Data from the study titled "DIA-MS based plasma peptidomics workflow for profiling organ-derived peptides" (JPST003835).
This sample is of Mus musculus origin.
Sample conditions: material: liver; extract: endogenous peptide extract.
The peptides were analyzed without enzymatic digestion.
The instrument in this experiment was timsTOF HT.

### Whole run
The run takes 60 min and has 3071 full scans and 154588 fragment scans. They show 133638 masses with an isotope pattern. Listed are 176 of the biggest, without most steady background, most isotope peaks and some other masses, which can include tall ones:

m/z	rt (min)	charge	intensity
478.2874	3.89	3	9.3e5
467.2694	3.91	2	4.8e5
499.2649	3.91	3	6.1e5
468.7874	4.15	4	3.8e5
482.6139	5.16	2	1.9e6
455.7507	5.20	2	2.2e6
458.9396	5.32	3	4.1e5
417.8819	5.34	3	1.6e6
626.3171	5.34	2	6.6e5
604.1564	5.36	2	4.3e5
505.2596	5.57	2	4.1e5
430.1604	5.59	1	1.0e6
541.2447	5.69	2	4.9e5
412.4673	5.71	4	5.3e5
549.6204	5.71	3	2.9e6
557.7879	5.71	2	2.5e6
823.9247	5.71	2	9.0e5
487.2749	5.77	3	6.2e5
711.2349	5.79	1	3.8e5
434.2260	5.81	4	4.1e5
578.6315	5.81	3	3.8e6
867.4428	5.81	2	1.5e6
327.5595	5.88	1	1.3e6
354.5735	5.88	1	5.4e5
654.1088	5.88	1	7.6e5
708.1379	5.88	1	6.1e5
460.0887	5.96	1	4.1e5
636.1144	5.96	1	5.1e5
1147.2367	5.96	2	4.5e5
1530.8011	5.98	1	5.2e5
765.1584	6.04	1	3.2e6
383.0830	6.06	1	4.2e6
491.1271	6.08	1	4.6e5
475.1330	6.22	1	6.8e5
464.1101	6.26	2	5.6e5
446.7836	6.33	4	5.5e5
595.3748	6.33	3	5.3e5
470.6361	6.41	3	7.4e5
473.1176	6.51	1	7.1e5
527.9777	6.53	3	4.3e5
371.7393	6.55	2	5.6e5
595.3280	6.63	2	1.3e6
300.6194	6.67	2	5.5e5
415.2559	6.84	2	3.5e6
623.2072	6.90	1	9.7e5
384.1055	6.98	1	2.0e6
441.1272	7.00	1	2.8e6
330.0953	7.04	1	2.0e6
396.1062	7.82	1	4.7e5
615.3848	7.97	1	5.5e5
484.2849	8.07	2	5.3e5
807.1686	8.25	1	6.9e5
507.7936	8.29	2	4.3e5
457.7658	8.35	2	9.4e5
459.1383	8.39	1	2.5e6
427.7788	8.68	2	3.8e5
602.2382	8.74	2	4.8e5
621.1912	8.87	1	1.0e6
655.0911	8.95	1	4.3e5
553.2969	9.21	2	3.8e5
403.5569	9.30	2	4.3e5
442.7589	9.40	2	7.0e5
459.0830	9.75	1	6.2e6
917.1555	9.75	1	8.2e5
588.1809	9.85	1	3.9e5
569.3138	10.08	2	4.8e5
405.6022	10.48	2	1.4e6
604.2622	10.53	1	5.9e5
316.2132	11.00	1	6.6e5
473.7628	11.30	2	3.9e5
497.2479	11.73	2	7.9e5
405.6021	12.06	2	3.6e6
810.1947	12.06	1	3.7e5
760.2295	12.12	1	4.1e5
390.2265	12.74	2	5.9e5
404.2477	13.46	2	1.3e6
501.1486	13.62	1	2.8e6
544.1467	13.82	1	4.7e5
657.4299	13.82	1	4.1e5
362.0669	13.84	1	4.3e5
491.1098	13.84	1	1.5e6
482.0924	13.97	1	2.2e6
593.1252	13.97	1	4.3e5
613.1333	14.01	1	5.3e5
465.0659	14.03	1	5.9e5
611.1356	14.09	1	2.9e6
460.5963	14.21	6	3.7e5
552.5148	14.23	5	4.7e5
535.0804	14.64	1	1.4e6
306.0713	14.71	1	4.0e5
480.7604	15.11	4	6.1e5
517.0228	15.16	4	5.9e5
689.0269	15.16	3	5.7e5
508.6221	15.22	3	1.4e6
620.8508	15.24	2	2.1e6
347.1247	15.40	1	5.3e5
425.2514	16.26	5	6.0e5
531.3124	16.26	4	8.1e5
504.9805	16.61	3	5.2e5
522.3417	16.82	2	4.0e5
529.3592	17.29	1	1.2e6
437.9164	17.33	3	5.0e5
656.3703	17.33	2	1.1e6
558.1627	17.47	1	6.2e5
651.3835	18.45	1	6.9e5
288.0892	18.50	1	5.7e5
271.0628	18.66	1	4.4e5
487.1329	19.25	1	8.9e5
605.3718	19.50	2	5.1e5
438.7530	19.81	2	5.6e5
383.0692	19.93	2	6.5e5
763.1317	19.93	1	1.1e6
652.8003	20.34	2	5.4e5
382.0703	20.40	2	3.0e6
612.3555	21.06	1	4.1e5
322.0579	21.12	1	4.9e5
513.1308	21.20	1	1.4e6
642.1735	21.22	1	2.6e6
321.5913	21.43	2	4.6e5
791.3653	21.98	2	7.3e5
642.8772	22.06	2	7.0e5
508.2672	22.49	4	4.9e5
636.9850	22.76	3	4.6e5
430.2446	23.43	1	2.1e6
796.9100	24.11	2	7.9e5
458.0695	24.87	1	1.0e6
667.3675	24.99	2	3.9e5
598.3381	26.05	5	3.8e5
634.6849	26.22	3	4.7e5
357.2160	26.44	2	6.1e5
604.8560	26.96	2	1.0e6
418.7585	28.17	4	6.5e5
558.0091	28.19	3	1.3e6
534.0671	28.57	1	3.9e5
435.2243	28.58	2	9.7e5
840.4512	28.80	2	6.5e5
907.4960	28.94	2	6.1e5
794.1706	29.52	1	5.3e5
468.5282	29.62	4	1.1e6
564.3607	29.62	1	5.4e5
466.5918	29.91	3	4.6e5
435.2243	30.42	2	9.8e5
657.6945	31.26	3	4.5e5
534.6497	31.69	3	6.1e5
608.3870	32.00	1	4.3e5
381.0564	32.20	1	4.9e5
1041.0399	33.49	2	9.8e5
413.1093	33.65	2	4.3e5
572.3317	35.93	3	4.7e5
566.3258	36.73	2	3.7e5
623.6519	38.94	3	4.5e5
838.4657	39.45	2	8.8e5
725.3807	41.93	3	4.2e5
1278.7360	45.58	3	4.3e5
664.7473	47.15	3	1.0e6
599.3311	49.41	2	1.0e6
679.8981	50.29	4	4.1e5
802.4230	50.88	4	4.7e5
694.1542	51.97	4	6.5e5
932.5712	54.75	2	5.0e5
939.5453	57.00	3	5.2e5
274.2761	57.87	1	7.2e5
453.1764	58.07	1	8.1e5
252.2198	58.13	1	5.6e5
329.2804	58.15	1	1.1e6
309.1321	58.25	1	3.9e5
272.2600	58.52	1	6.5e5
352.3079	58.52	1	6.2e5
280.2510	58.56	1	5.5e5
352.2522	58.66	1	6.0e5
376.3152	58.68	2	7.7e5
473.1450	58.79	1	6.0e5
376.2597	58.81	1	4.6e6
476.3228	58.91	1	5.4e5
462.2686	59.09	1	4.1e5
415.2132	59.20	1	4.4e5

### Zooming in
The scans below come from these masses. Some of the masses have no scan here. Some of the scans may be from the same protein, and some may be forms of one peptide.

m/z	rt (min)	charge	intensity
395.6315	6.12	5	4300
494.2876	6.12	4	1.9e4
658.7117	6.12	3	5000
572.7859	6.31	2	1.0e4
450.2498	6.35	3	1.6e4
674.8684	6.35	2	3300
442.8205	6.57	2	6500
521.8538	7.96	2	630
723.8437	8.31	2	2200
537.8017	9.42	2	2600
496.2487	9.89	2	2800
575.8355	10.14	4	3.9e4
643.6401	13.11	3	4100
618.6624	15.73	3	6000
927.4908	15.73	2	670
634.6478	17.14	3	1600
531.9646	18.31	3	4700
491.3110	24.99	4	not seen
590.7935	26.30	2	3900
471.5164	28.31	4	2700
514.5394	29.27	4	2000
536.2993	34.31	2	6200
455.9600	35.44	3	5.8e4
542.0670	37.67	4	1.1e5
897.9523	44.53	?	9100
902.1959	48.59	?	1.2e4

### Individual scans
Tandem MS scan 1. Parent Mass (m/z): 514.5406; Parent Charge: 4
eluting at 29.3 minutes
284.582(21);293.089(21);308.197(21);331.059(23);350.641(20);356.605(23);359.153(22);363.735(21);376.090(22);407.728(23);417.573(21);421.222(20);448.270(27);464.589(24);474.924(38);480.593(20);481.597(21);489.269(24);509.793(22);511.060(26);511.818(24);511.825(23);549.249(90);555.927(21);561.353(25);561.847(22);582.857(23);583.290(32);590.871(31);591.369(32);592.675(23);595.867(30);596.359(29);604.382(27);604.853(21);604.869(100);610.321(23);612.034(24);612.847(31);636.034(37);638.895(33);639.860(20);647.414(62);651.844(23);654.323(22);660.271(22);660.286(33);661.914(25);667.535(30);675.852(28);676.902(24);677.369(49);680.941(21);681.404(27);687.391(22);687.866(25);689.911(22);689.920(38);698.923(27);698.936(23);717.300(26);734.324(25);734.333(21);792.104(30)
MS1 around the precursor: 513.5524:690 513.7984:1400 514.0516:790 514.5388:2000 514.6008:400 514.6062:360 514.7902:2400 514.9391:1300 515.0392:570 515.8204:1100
Best match: GLRLGANALRVSLGQQRDM
Confidence: highly likely
Labelled peaks:
604.869 b12^2+
549.249 y4
689.920 b14^2+
636.034 b18^3+
660.286 y5-17
595.867 b12-18^2+
596.359 b12-17^2+
681.404 b14-17^2+
717.300 y6-17
561.353 b11^2+
734.324 y6
511.818 b10^2+
359.153 y6-17^2+

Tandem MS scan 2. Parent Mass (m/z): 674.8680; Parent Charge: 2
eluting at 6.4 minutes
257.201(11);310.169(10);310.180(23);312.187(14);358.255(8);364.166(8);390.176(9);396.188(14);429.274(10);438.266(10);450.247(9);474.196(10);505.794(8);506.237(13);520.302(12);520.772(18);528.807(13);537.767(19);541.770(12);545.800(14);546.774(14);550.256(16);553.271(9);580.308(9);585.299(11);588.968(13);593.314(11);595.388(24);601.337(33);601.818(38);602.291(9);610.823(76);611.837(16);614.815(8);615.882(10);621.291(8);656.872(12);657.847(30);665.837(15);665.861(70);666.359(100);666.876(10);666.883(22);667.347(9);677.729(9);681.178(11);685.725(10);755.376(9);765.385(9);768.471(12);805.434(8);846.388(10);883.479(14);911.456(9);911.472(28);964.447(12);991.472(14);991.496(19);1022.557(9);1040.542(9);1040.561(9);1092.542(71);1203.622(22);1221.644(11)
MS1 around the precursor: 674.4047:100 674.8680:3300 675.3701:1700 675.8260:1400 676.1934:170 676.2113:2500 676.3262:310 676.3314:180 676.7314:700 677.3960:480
Best match: KKTGEGFYKYK
Confidence: almost certain
Labelled peaks:
666.359 precursor-17^2+
610.823 y10^2+
1092.542 y9
665.861 precursor-18^2+
601.818 b10^2+
601.337 b6
310.180 y2
1203.622 y10-17
537.767 y9-18^2+
991.496 y8
546.774 y9^2+
883.479 a8
257.201 b2
593.314 b10-17^2+
438.266 y3
911.456 b8
1022.557 b9-17
805.434 y6

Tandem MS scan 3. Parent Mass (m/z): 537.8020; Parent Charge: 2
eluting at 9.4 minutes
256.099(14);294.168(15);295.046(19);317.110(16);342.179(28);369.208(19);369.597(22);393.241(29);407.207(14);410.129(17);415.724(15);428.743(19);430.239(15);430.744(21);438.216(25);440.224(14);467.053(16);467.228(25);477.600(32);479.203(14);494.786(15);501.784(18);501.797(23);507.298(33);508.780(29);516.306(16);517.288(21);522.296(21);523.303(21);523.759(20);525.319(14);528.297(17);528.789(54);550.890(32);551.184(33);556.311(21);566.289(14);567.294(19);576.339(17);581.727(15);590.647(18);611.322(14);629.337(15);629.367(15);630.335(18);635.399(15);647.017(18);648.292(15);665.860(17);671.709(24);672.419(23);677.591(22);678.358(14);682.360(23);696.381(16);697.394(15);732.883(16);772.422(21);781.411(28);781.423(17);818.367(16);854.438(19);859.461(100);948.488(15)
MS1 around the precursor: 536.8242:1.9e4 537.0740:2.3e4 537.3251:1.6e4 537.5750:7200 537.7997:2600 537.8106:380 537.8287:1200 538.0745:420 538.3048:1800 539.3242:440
Best match: SKSHIEVFK
Confidence: almost certain
Labelled peaks:
859.461 y7
528.789 precursor-18^2+
682.360 b6
772.422 y6
522.296 y4
781.423 b7
430.239 y7^2+
440.224 b4

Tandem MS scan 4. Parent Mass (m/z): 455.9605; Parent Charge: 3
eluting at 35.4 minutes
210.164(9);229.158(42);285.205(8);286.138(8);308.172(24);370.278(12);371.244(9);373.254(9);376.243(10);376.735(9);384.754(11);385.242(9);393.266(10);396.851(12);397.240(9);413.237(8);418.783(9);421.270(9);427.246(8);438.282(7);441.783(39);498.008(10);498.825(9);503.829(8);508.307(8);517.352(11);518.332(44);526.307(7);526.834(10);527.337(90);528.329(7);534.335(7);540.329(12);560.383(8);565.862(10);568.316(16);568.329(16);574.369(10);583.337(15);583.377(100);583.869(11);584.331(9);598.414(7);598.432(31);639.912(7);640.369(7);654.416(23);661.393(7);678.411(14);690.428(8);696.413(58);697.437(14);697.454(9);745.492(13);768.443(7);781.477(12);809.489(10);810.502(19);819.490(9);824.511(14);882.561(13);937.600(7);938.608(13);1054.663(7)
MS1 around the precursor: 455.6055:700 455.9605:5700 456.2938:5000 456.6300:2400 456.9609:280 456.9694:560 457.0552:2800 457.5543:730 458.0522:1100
Best match: SLIGLHFKIKPI
Confidence: almost certain
Labelled peaks:
583.377 y10^2+
229.158 y2
441.783 y7^2+
598.432 y5
308.172 int(GLH)
745.492 y6
882.561 y7
517.352 int(FKIK)
526.834 y9^2+
373.254 y6^2+
768.443 b7
639.912 y11^2+

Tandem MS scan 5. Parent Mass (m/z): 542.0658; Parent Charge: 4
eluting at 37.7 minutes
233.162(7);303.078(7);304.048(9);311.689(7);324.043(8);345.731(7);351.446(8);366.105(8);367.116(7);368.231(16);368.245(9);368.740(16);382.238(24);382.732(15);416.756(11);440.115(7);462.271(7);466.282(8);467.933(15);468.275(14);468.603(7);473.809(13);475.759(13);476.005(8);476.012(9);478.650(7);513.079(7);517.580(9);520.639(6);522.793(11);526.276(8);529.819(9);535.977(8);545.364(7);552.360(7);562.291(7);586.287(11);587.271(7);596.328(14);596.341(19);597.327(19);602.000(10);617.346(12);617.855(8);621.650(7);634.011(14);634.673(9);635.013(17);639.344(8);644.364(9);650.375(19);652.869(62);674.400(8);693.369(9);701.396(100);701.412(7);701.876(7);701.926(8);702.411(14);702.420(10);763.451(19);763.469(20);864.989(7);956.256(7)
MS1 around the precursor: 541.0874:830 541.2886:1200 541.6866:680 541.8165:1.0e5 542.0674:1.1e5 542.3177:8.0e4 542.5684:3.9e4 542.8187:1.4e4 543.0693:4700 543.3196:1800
Best match: LPEPLTLKWEPPHTIPIIA
Confidence: less likely
Labelled peaks:
701.396 b12^2+
652.869 b11^2+
467.933 y12^3+
382.732 y7^2+
617.346 b16^3+
644.364 b11-17^2+
864.989 y15^2+

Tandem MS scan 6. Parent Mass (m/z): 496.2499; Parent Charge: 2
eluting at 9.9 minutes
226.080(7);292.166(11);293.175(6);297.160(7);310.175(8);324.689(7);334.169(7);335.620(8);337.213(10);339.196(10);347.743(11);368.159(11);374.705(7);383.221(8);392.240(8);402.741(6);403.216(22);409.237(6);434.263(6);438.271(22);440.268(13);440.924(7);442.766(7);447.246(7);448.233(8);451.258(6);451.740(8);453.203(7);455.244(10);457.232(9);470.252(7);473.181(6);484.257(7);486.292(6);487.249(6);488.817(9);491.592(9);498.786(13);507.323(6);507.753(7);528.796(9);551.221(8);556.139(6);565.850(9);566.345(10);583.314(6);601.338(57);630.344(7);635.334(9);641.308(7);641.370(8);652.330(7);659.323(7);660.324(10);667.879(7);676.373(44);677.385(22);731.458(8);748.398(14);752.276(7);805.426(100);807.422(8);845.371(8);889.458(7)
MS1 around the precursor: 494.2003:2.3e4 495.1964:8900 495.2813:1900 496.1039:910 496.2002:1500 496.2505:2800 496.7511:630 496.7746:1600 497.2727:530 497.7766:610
Compared with scan 2, the neutral mass is about 357.24 Da lighter. Recurring here: that scan's y2, y3 and y6.
Best match: GEGFYKYK
Confidence: almost certain
Labelled peaks:
805.426 y6
601.338 y4
438.271 y3
403.216 y6^2+
748.398 y5
292.166 y2-18
368.159 int(GFY)
845.371 b7
310.175 y2
226.080 b3-18
374.705 y5^2+
487.249 precursor-18^2+

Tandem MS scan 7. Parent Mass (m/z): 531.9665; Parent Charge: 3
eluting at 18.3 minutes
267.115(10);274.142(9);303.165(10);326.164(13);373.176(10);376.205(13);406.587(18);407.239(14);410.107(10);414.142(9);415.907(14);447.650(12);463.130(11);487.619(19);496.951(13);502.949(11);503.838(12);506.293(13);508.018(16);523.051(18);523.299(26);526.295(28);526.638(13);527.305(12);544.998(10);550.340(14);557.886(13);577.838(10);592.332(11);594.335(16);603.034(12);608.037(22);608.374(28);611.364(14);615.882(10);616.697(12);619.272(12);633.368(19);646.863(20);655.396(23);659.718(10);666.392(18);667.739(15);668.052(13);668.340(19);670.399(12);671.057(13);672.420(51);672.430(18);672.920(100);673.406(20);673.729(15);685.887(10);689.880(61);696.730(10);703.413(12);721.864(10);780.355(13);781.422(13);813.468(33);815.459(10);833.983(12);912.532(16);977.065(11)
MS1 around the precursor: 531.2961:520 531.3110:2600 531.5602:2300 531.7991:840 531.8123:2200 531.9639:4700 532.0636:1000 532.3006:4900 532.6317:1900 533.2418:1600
Best match: SKSHIEVFKRYLS
Confidence: almost certain
Labelled peaks:
689.880 y11^2+
813.468 y6
526.295 precursor-17^3+
666.392 y5
912.532 y7
407.239 y6^2+
781.422 b7
303.165 b3
577.838 y9^2+

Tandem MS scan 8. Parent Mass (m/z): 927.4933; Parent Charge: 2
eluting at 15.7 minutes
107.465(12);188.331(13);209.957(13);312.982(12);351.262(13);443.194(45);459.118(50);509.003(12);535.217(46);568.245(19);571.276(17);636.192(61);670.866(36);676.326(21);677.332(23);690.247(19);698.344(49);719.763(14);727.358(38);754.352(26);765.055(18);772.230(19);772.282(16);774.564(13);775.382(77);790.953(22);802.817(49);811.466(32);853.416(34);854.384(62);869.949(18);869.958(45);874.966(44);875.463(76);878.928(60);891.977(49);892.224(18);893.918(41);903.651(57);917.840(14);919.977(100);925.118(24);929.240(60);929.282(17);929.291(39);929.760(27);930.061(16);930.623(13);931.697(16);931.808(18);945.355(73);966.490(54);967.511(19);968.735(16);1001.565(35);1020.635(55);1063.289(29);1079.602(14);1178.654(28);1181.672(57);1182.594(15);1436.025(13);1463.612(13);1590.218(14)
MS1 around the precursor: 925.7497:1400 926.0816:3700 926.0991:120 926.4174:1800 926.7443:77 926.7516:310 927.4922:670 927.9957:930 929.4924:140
Best match: VSSGGQHTVLLVKDQAQS
Confidence: highly likely
Labelled peaks:
775.382 y7
875.463 b17^2+ M+1
966.490 b10
874.966 b17^2+
1001.565 y9
853.416 b9
1178.654 b12
754.352 b8
676.326 y6
1079.602 b11

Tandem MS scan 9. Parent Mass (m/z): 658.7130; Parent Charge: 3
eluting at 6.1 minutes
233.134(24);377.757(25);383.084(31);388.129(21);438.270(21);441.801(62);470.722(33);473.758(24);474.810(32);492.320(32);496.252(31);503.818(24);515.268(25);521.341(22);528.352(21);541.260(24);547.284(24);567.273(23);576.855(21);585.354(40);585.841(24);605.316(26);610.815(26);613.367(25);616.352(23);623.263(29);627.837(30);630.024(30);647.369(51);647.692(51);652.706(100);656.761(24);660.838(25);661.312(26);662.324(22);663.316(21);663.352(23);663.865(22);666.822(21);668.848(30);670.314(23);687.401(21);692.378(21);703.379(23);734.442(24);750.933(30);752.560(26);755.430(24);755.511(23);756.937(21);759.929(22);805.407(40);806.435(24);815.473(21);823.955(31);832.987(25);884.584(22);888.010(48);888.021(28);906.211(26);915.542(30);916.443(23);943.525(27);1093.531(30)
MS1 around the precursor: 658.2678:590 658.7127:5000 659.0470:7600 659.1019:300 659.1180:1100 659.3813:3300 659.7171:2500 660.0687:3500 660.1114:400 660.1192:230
Best match: AQKKLGKKTGEGFYKYK
Confidence: almost certain
Labelled peaks:
652.706 precursor-18^3+
441.801 b8^2+
888.010 y15^2+
585.354 b11^2+
492.320 b9^2+
496.252 y8^2+
823.955 y14^2+
943.525 y16-17^2+
610.815 y10^2+
377.757 b7^2+
832.987 b15^2+
703.379 y12^2+
916.443 y7-18
759.929 y13^2+
438.270 y3
687.401 b13^2+

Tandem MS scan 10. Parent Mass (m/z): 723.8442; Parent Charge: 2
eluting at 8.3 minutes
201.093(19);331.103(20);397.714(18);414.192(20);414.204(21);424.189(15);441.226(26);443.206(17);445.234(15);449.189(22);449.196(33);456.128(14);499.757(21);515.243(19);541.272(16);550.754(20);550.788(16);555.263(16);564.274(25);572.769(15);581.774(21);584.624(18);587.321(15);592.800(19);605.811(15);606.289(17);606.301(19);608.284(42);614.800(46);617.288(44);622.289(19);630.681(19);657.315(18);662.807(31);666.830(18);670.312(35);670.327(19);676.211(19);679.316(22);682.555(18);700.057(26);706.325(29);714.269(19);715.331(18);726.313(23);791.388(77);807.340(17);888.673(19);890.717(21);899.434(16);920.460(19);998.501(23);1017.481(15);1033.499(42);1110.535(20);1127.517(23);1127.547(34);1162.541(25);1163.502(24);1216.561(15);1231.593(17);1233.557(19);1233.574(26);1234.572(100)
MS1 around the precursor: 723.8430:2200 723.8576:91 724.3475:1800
Best match: NVAENQSRVETEA
Confidence: almost certain
Labelled peaks:
791.388 y7
614.800 b11^2+
617.288 y11^2+
1033.499 y9
608.284 y11-18^2+
670.312 b12-18^2+
1127.547 b10
1233.574 y11
564.274 b10^2+
1162.541 y10
726.313 b7-17
998.501 b9
679.316 b12^2+
449.189 y4
499.757 b9^2+
581.774 y10^2+
414.204 b4
1110.535 b10-17
715.331 precursor-17^2+
666.830 y12^2+
606.289 b11-17^2+
555.263 b10-18^2+
899.434 b8
572.769 y10-18^2+
1216.561 y11-17

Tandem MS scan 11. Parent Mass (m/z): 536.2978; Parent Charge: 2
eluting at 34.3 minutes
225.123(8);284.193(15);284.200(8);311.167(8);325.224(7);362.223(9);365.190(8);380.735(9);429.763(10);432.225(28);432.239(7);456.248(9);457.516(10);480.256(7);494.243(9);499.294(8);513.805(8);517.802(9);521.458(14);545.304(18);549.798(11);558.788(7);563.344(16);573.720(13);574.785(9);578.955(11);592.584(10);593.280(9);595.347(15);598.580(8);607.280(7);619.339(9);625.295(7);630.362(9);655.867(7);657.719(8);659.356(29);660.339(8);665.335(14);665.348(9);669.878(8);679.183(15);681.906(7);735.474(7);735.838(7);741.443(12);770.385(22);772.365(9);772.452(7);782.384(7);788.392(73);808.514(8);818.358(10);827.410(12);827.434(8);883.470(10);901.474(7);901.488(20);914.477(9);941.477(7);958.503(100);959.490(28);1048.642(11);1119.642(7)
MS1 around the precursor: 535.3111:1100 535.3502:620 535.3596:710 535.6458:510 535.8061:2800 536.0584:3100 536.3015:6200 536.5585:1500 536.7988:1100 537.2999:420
Best match: IGIENIHYL
Confidence: almost certain
Labelled peaks:
958.503 y8
788.392 y6
659.356 y5
432.225 y3
770.385 y6-18
545.304 y4
883.470 y7-18
284.200 b3
901.474 y7
941.477 y8-17

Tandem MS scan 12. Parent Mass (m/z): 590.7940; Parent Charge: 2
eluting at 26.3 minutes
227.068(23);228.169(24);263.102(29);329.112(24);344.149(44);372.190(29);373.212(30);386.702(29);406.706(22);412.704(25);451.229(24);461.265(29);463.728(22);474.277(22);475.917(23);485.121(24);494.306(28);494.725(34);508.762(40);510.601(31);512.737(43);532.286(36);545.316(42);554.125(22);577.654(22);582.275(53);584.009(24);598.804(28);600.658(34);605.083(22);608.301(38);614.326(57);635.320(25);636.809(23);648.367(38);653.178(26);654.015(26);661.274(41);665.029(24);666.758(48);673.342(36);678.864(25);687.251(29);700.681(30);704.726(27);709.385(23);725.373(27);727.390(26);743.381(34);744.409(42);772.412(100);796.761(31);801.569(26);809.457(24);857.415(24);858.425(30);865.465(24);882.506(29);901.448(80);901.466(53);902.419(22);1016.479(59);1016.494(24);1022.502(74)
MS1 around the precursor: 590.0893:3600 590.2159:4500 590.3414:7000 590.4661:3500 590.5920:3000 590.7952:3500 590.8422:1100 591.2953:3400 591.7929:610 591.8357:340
Best match: SAPRNFVENF
Confidence: more likely than not
Labelled peaks:
772.412 b7
901.448 b8
1022.502 y8
582.275 precursor-17^2+
744.409 a7
673.342 b6
743.381 int(PRNFVE)
263.102 y2-17
386.702 b7^2+
451.229 b8^2+

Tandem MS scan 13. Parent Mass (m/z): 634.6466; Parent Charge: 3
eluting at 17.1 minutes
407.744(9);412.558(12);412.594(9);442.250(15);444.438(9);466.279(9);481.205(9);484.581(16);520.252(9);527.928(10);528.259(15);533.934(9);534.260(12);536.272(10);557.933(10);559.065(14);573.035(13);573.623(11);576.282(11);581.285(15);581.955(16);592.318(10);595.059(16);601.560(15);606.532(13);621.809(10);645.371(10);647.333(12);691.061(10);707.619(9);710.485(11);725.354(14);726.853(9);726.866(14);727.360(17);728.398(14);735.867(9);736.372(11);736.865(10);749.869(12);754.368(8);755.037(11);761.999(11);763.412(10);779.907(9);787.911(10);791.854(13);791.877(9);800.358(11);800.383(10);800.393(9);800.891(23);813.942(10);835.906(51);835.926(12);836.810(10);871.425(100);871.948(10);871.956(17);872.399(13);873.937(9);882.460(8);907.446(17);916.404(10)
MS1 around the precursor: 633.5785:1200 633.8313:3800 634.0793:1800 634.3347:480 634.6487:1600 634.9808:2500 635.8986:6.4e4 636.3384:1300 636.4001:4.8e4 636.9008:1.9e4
Best match: LHKSFVEVNEEGTEAAAA
Confidence: about even
Could also be: IHKSFVEVNEEGTEAAAA (about even)
I/L variants: identical fragment masses.
Labelled peaks (top candidate):
871.425 b16^2+
835.906 b15^2+
727.360 b13-17^2+
726.866 b13-18^2+
736.372 b13^2+ M+1
800.383 b14^2+
592.318 b10^2+
791.877 b14-17^2+
466.279 b4
735.867 b13^2+

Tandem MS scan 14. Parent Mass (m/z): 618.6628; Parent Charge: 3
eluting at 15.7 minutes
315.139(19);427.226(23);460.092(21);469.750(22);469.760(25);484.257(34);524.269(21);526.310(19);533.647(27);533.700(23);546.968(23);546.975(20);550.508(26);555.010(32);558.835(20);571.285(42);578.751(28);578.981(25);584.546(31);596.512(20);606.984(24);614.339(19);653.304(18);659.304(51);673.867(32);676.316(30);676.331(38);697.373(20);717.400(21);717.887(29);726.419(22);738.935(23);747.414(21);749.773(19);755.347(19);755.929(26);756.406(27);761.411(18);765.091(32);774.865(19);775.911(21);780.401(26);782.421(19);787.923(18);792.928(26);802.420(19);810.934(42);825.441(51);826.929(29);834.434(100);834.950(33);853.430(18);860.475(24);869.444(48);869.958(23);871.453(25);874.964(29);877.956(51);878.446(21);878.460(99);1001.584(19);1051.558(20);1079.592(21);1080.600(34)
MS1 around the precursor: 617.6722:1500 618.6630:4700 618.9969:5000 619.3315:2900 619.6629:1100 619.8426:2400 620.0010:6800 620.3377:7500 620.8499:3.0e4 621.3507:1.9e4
Same neutral mass as scan 8, at another charge and at about the same time. Shared peaks include scan 8's b9, b11, b17^2+ and y6.
Best match: VSSGGQHTVLLVKDQAQS
Confidence: highly likely
Labelled peaks:
834.434 y16^2+
878.460 y17^2+ M+1
659.304 y6-17
825.441 y16-18^2+
877.956 y17^2+
869.444 y17-17^2+
810.934 b16^2+
676.331 y6
874.964 b17^2+
871.453 y8-17
1079.592 b11
782.421 y15-17^2+
802.420 b16-17^2+
653.304 b7
853.430 b9

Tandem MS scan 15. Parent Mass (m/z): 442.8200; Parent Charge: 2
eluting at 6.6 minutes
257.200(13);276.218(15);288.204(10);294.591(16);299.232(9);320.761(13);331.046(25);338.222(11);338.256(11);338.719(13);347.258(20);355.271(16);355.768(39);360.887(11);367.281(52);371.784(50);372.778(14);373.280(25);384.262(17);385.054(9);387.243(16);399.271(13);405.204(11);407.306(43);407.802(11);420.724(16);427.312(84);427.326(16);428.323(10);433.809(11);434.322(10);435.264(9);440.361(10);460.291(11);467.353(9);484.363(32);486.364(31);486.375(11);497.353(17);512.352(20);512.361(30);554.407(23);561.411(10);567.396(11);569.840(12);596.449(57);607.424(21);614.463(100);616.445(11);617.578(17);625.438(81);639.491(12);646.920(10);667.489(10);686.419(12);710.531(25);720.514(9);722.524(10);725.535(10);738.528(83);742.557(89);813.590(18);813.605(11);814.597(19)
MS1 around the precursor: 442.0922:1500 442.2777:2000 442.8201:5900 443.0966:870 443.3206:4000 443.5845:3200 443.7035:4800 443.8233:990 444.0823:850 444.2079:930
Best match: AAKKILIK
Confidence: almost certain
Labelled peaks:
614.463 y5
742.557 y6
738.528 b7
625.438 b6
371.784 y6^2+
407.306 y7^2+
484.363 a5
486.364 y4
373.280 y3
710.531 a7
607.424 b6-18
512.352 b5
813.590 y7
355.271 y3-18
399.271 b4
257.200 int(KK)
433.809 precursor-18^2+
725.535 y6-17
720.514 b7-18

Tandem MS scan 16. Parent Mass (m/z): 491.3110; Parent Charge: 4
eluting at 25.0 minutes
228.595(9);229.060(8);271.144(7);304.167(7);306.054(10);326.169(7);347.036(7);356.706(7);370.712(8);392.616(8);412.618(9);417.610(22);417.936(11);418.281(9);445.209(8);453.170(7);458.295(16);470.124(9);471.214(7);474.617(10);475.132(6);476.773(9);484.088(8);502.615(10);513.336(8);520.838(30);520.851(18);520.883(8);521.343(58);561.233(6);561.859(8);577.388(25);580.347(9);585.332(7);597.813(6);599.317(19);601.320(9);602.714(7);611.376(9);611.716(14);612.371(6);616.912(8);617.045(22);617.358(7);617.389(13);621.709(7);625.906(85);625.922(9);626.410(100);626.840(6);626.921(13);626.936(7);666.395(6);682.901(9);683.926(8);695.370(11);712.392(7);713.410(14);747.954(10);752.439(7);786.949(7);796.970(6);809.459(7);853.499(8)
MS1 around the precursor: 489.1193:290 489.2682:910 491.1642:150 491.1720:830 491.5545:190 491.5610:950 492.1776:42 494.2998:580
Best match: IKINQDPLGIQGRRILK
Confidence: highly likely
Labelled peaks:
626.410 y11^2+ M+1
625.906 y11^2+
520.838 y9^2+
577.388 y10^2+
617.045 y16^3+
417.610 y11^3+
617.389 y11-17^2+
695.370 b6-17
580.347 b5-17
712.392 b6
786.949 b14-17^2+
356.706 b6^2+
809.459 b7

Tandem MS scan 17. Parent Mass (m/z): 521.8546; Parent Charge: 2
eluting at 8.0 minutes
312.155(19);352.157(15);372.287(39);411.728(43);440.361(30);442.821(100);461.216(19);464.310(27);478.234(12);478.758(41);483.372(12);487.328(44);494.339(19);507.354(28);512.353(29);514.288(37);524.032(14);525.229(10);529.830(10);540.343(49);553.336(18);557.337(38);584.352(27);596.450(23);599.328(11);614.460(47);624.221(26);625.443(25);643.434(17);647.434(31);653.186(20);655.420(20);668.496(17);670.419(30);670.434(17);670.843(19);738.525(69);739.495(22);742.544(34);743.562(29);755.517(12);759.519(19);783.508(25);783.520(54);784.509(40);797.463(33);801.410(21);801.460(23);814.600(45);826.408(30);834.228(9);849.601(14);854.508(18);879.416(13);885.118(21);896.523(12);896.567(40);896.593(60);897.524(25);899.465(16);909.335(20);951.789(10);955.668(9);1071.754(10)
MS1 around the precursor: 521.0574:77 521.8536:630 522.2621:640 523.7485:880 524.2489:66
Relative to scan 15, this peptide measures about 158.07 Da heavier. Recurring here: scan 15's y5 and y6. Shifted by that mass: scan 15's b4 to 557.337 (b6 here), b5 to 670.419 (b7 here), b6 to 783.508 (b8 here), b7 to 896.593 (b9 here).
Best match: SAAAKKILIK
Confidence: almost certain
Labelled peaks:
442.821 y8^2+
896.593 b9
614.460 y5
557.337 b6
742.544 y6
670.419 b7
783.508 b8
755.517 a8
955.668 y9

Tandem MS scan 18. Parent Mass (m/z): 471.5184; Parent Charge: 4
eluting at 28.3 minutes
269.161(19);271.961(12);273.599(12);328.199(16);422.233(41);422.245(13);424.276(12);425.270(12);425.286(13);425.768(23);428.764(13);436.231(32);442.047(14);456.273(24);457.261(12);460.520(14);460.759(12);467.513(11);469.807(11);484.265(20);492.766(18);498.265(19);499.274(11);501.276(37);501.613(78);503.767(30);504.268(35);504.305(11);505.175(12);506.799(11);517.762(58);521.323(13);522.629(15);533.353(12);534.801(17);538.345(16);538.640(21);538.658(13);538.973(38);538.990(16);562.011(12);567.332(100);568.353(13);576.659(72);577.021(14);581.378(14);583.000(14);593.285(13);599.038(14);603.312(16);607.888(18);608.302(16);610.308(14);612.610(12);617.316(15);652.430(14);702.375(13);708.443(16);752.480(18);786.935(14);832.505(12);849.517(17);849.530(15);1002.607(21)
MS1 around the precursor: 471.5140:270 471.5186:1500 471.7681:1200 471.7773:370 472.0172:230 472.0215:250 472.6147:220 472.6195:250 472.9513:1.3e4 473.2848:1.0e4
Best match: RQREGPFYPTLRLLH
Confidence: almost certain
Labelled peaks:
576.659 b14^3+
517.762 b8^2+
538.973 b13^3+
501.276 b12^3+
436.231 b7^2+
269.161 y2
752.480 y6
538.345 y4
608.302 b10-17^2+
849.530 y7
610.308 b5-17
581.378 int(PTLRL)
521.323 y4-17
832.505 y7-17
425.270 y7^2+
506.799 y8^2+

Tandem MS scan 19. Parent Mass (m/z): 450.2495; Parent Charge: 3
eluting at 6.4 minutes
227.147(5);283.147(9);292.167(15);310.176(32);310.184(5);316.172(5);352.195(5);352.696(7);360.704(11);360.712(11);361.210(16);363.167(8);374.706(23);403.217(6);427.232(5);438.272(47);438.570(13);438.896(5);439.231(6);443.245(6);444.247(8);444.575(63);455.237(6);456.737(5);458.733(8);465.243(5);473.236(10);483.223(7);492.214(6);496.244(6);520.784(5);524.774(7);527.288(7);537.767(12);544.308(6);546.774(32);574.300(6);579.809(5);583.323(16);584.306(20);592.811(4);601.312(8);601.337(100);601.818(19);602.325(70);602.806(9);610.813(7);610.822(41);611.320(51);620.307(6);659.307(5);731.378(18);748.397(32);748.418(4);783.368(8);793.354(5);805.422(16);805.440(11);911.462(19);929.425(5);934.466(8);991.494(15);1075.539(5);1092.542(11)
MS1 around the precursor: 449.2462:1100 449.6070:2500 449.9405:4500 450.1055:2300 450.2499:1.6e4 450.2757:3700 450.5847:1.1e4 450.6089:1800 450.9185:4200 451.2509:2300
The same neutral mass as scan 2, in a different charge state and at about the same time. Recurring here: that scan's b10^2+, y2, y3, y6, y8, y9, y9^2+ and y10^2+.
Best match: KKTGEGFYKYK
Confidence: almost certain
Labelled peaks:
601.337 b6
444.575 precursor-17^3+
611.320 y10^2+ M+1
438.272 y3
610.822 y10^2+
310.176 y2
546.774 y9^2+
748.397 b7
374.706 b7^2+
584.306 b6-17
601.818 b10^2+
911.462 b8
731.378 b7-17
583.323 b6-18
805.422 y6
292.167 b6-18^2+
991.494 y8
537.767 y9-18^2+
1092.542 y9
934.466 y7
458.733 y7-18^2+
444.247 precursor-18^3+
527.288 b5-17
496.244 y8^2+
544.308 b5
403.217 y6^2+
592.811 b10-18^2+

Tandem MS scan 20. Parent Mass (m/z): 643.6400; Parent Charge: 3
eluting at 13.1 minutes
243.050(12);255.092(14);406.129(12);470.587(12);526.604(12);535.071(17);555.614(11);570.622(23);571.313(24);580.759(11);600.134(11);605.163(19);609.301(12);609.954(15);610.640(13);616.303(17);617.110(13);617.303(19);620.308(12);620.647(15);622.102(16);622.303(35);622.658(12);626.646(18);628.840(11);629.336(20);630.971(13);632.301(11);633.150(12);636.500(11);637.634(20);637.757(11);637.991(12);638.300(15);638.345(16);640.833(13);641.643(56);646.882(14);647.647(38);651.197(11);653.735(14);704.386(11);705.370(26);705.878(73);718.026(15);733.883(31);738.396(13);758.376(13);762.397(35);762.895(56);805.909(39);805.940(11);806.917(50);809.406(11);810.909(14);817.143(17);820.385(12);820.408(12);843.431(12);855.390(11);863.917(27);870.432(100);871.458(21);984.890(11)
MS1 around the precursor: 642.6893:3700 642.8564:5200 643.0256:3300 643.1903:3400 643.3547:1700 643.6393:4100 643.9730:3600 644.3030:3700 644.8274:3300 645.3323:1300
Best match: (+42.01)-M(+15.99)ESGGPGNYSAAARRPLH
Confidence: highly likely
Labelled peaks:
870.432 y17^2+
762.895 y15^2+ M+1
805.909 y16^2+
622.303 precursor-64^3+
762.397 y15^2+
733.883 y14^2+
705.370 y13^2+
571.313 y10^2+
637.634 precursor-18^3+
406.129 b3

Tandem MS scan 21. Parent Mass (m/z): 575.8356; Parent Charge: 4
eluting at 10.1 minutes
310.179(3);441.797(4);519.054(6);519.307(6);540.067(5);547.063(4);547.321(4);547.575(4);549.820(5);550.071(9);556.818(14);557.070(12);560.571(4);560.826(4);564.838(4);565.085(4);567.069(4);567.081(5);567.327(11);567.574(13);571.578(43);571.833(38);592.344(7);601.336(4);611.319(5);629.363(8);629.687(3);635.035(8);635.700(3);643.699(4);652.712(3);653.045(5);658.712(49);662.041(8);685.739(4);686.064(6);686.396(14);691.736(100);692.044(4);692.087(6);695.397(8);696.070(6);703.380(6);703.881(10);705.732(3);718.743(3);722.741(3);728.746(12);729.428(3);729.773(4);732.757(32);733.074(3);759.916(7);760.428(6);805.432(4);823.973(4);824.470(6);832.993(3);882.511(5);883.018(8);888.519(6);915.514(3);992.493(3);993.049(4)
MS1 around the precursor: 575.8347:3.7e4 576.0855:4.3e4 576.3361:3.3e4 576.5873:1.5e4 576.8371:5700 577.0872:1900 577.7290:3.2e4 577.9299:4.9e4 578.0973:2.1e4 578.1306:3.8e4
Relative to scan 9, the neutral mass is about 326.20 Da heavier. Recurring here: that scan's y12^2+, y13^2+ and y14^2+.
Best match: NLVAQKKLGKKTGEGFYKYK
Confidence: almost certain
Labelled peaks:
691.736 y18^3+
658.712 y17^3+
571.578 precursor-17^4+
571.833 precursor-17^4+ M+1
567.327 b16^3+
635.035 y16^3+
759.916 y13^2+
592.344 y15^3+
824.470 y14^2+ M+1
519.307 y18^4+ M+1
519.054 y18^4+
703.380 y12^2+
823.973 y14^2+
547.321 y19^4+
805.432 y6
601.336 y4
547.575 y19^4+ M+1
718.743 b19^3+
310.179 y2
729.428 y19^3+

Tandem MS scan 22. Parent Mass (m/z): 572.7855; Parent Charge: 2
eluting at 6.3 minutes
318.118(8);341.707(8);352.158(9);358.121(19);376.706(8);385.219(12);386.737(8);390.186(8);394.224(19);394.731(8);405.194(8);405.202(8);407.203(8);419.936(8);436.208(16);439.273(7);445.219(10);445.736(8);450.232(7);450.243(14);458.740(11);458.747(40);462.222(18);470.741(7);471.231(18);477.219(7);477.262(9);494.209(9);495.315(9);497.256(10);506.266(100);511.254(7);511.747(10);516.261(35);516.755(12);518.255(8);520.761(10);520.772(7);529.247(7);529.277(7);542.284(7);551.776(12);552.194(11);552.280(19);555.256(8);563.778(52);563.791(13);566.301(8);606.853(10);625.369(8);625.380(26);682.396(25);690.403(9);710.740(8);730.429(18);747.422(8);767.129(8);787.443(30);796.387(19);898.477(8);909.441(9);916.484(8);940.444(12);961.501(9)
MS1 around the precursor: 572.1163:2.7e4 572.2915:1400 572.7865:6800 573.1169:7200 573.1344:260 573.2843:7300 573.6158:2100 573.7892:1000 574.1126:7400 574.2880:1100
Best match: (+42.01)-ADEGPRKGSVS
Confidence: almost certain
Labelled peaks:
563.778 precursor-18^2+
458.747 y9^2+
516.261 y10^2+
787.443 y8
625.380 int(PRKGSV)
394.224 y8^2+
796.387 b7
358.121 b3
462.222 b9-17^2+
730.429 y7
940.444 b9
385.219 y8-18^2+
511.747 b10-17^2+
477.262 y5
390.186 b7-17^2+
916.484 y9
898.477 y9-18
511.254 b10-18^2+
450.232 y9-17^2+
439.273 int(GPRK)

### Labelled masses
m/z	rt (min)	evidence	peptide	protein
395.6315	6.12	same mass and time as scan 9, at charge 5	AQKKLGKKTGEGFYKYK	Hadh
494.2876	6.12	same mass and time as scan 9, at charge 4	AQKKLGKKTGEGFYKYK	Hadh
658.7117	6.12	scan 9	AQKKLGKKTGEGFYKYK	Hadh
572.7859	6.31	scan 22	(+42.01)-ADEGPRKGSVS	Cul4a
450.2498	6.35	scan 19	KKTGEGFYKYK	Hadh
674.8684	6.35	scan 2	KKTGEGFYKYK	Hadh
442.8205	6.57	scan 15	AAKKILIK	Hadh
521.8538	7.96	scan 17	SAAAKKILIK	Hadh
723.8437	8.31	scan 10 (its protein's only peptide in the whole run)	NVAENQSRVETEA	Fkbp4 (rests on one peptide)
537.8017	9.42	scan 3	SKSHIEVFK	Naga
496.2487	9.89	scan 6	GEGFYKYK	Hadh
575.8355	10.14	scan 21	NLVAQKKLGKKTGEGFYKYK	Hadh
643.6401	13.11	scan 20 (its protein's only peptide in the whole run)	(+42.01)-M(+15.99)ESGGPGNYSAAARRPLH	Rnpep (rests on one peptide)
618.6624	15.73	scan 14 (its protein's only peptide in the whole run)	VSSGGQHTVLLVKDQAQS	Rcc1 (rests on one peptide)
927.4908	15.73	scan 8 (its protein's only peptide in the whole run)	VSSGGQHTVLLVKDQAQS	Rcc1 (rests on one peptide)
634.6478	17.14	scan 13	LHKSFVEVNEEGTEAAAA (I or L uncertain)	Serpinb6b
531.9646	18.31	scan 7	SKSHIEVFKRYLS	Naga
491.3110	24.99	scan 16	IKINQDPLGIQGRRILK	Naga
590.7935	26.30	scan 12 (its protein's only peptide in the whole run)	SAPRNFVENF (uncertain)	Elp2, if the peptide is right (rests on one peptide)
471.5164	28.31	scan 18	RQREGPFYPTLRLLH	Mcts1
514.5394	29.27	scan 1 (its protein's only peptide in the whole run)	GLRLGANALRVSLGQQRDM	Mthfsd (rests on one peptide)
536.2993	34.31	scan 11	IGIENIHYL	Mcts1 (or a close relative)
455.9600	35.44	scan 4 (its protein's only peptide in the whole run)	SLIGLHFKIKPI	Magohb (or a close relative) (rests on one peptide)
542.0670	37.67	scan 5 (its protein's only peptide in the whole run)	LPEPLTLKWEPPHTIPIIA (only a guess)	H2-M10.1, if the peptide is right (rests on one peptide)
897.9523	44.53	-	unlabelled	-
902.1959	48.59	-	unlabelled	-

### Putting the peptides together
- Scans 2, 6, 9, 15, 17, 19 and 21: 6 peptides of Hydroxyacyl-coenzyme A dehydrogenase, mitochondrial (Hadh, Q61425). These scans cover residues 19-28 and 295-314 of its 314 residues.
- Scans 3, 7 and 16: 3 peptides of Alpha-N-acetylgalactosaminidase (Naga, Q9QWR8). These scans cover residues 303-332 of its 415 residues.
- Scans 11 and 18: 2 peptides of Malignant T-cell-amplified sequence 1 (Mcts1, Q9DB27). These scans cover residues 72-86 and 162-170 of its 181 residues. 1 of the peptides could also come from a close relative.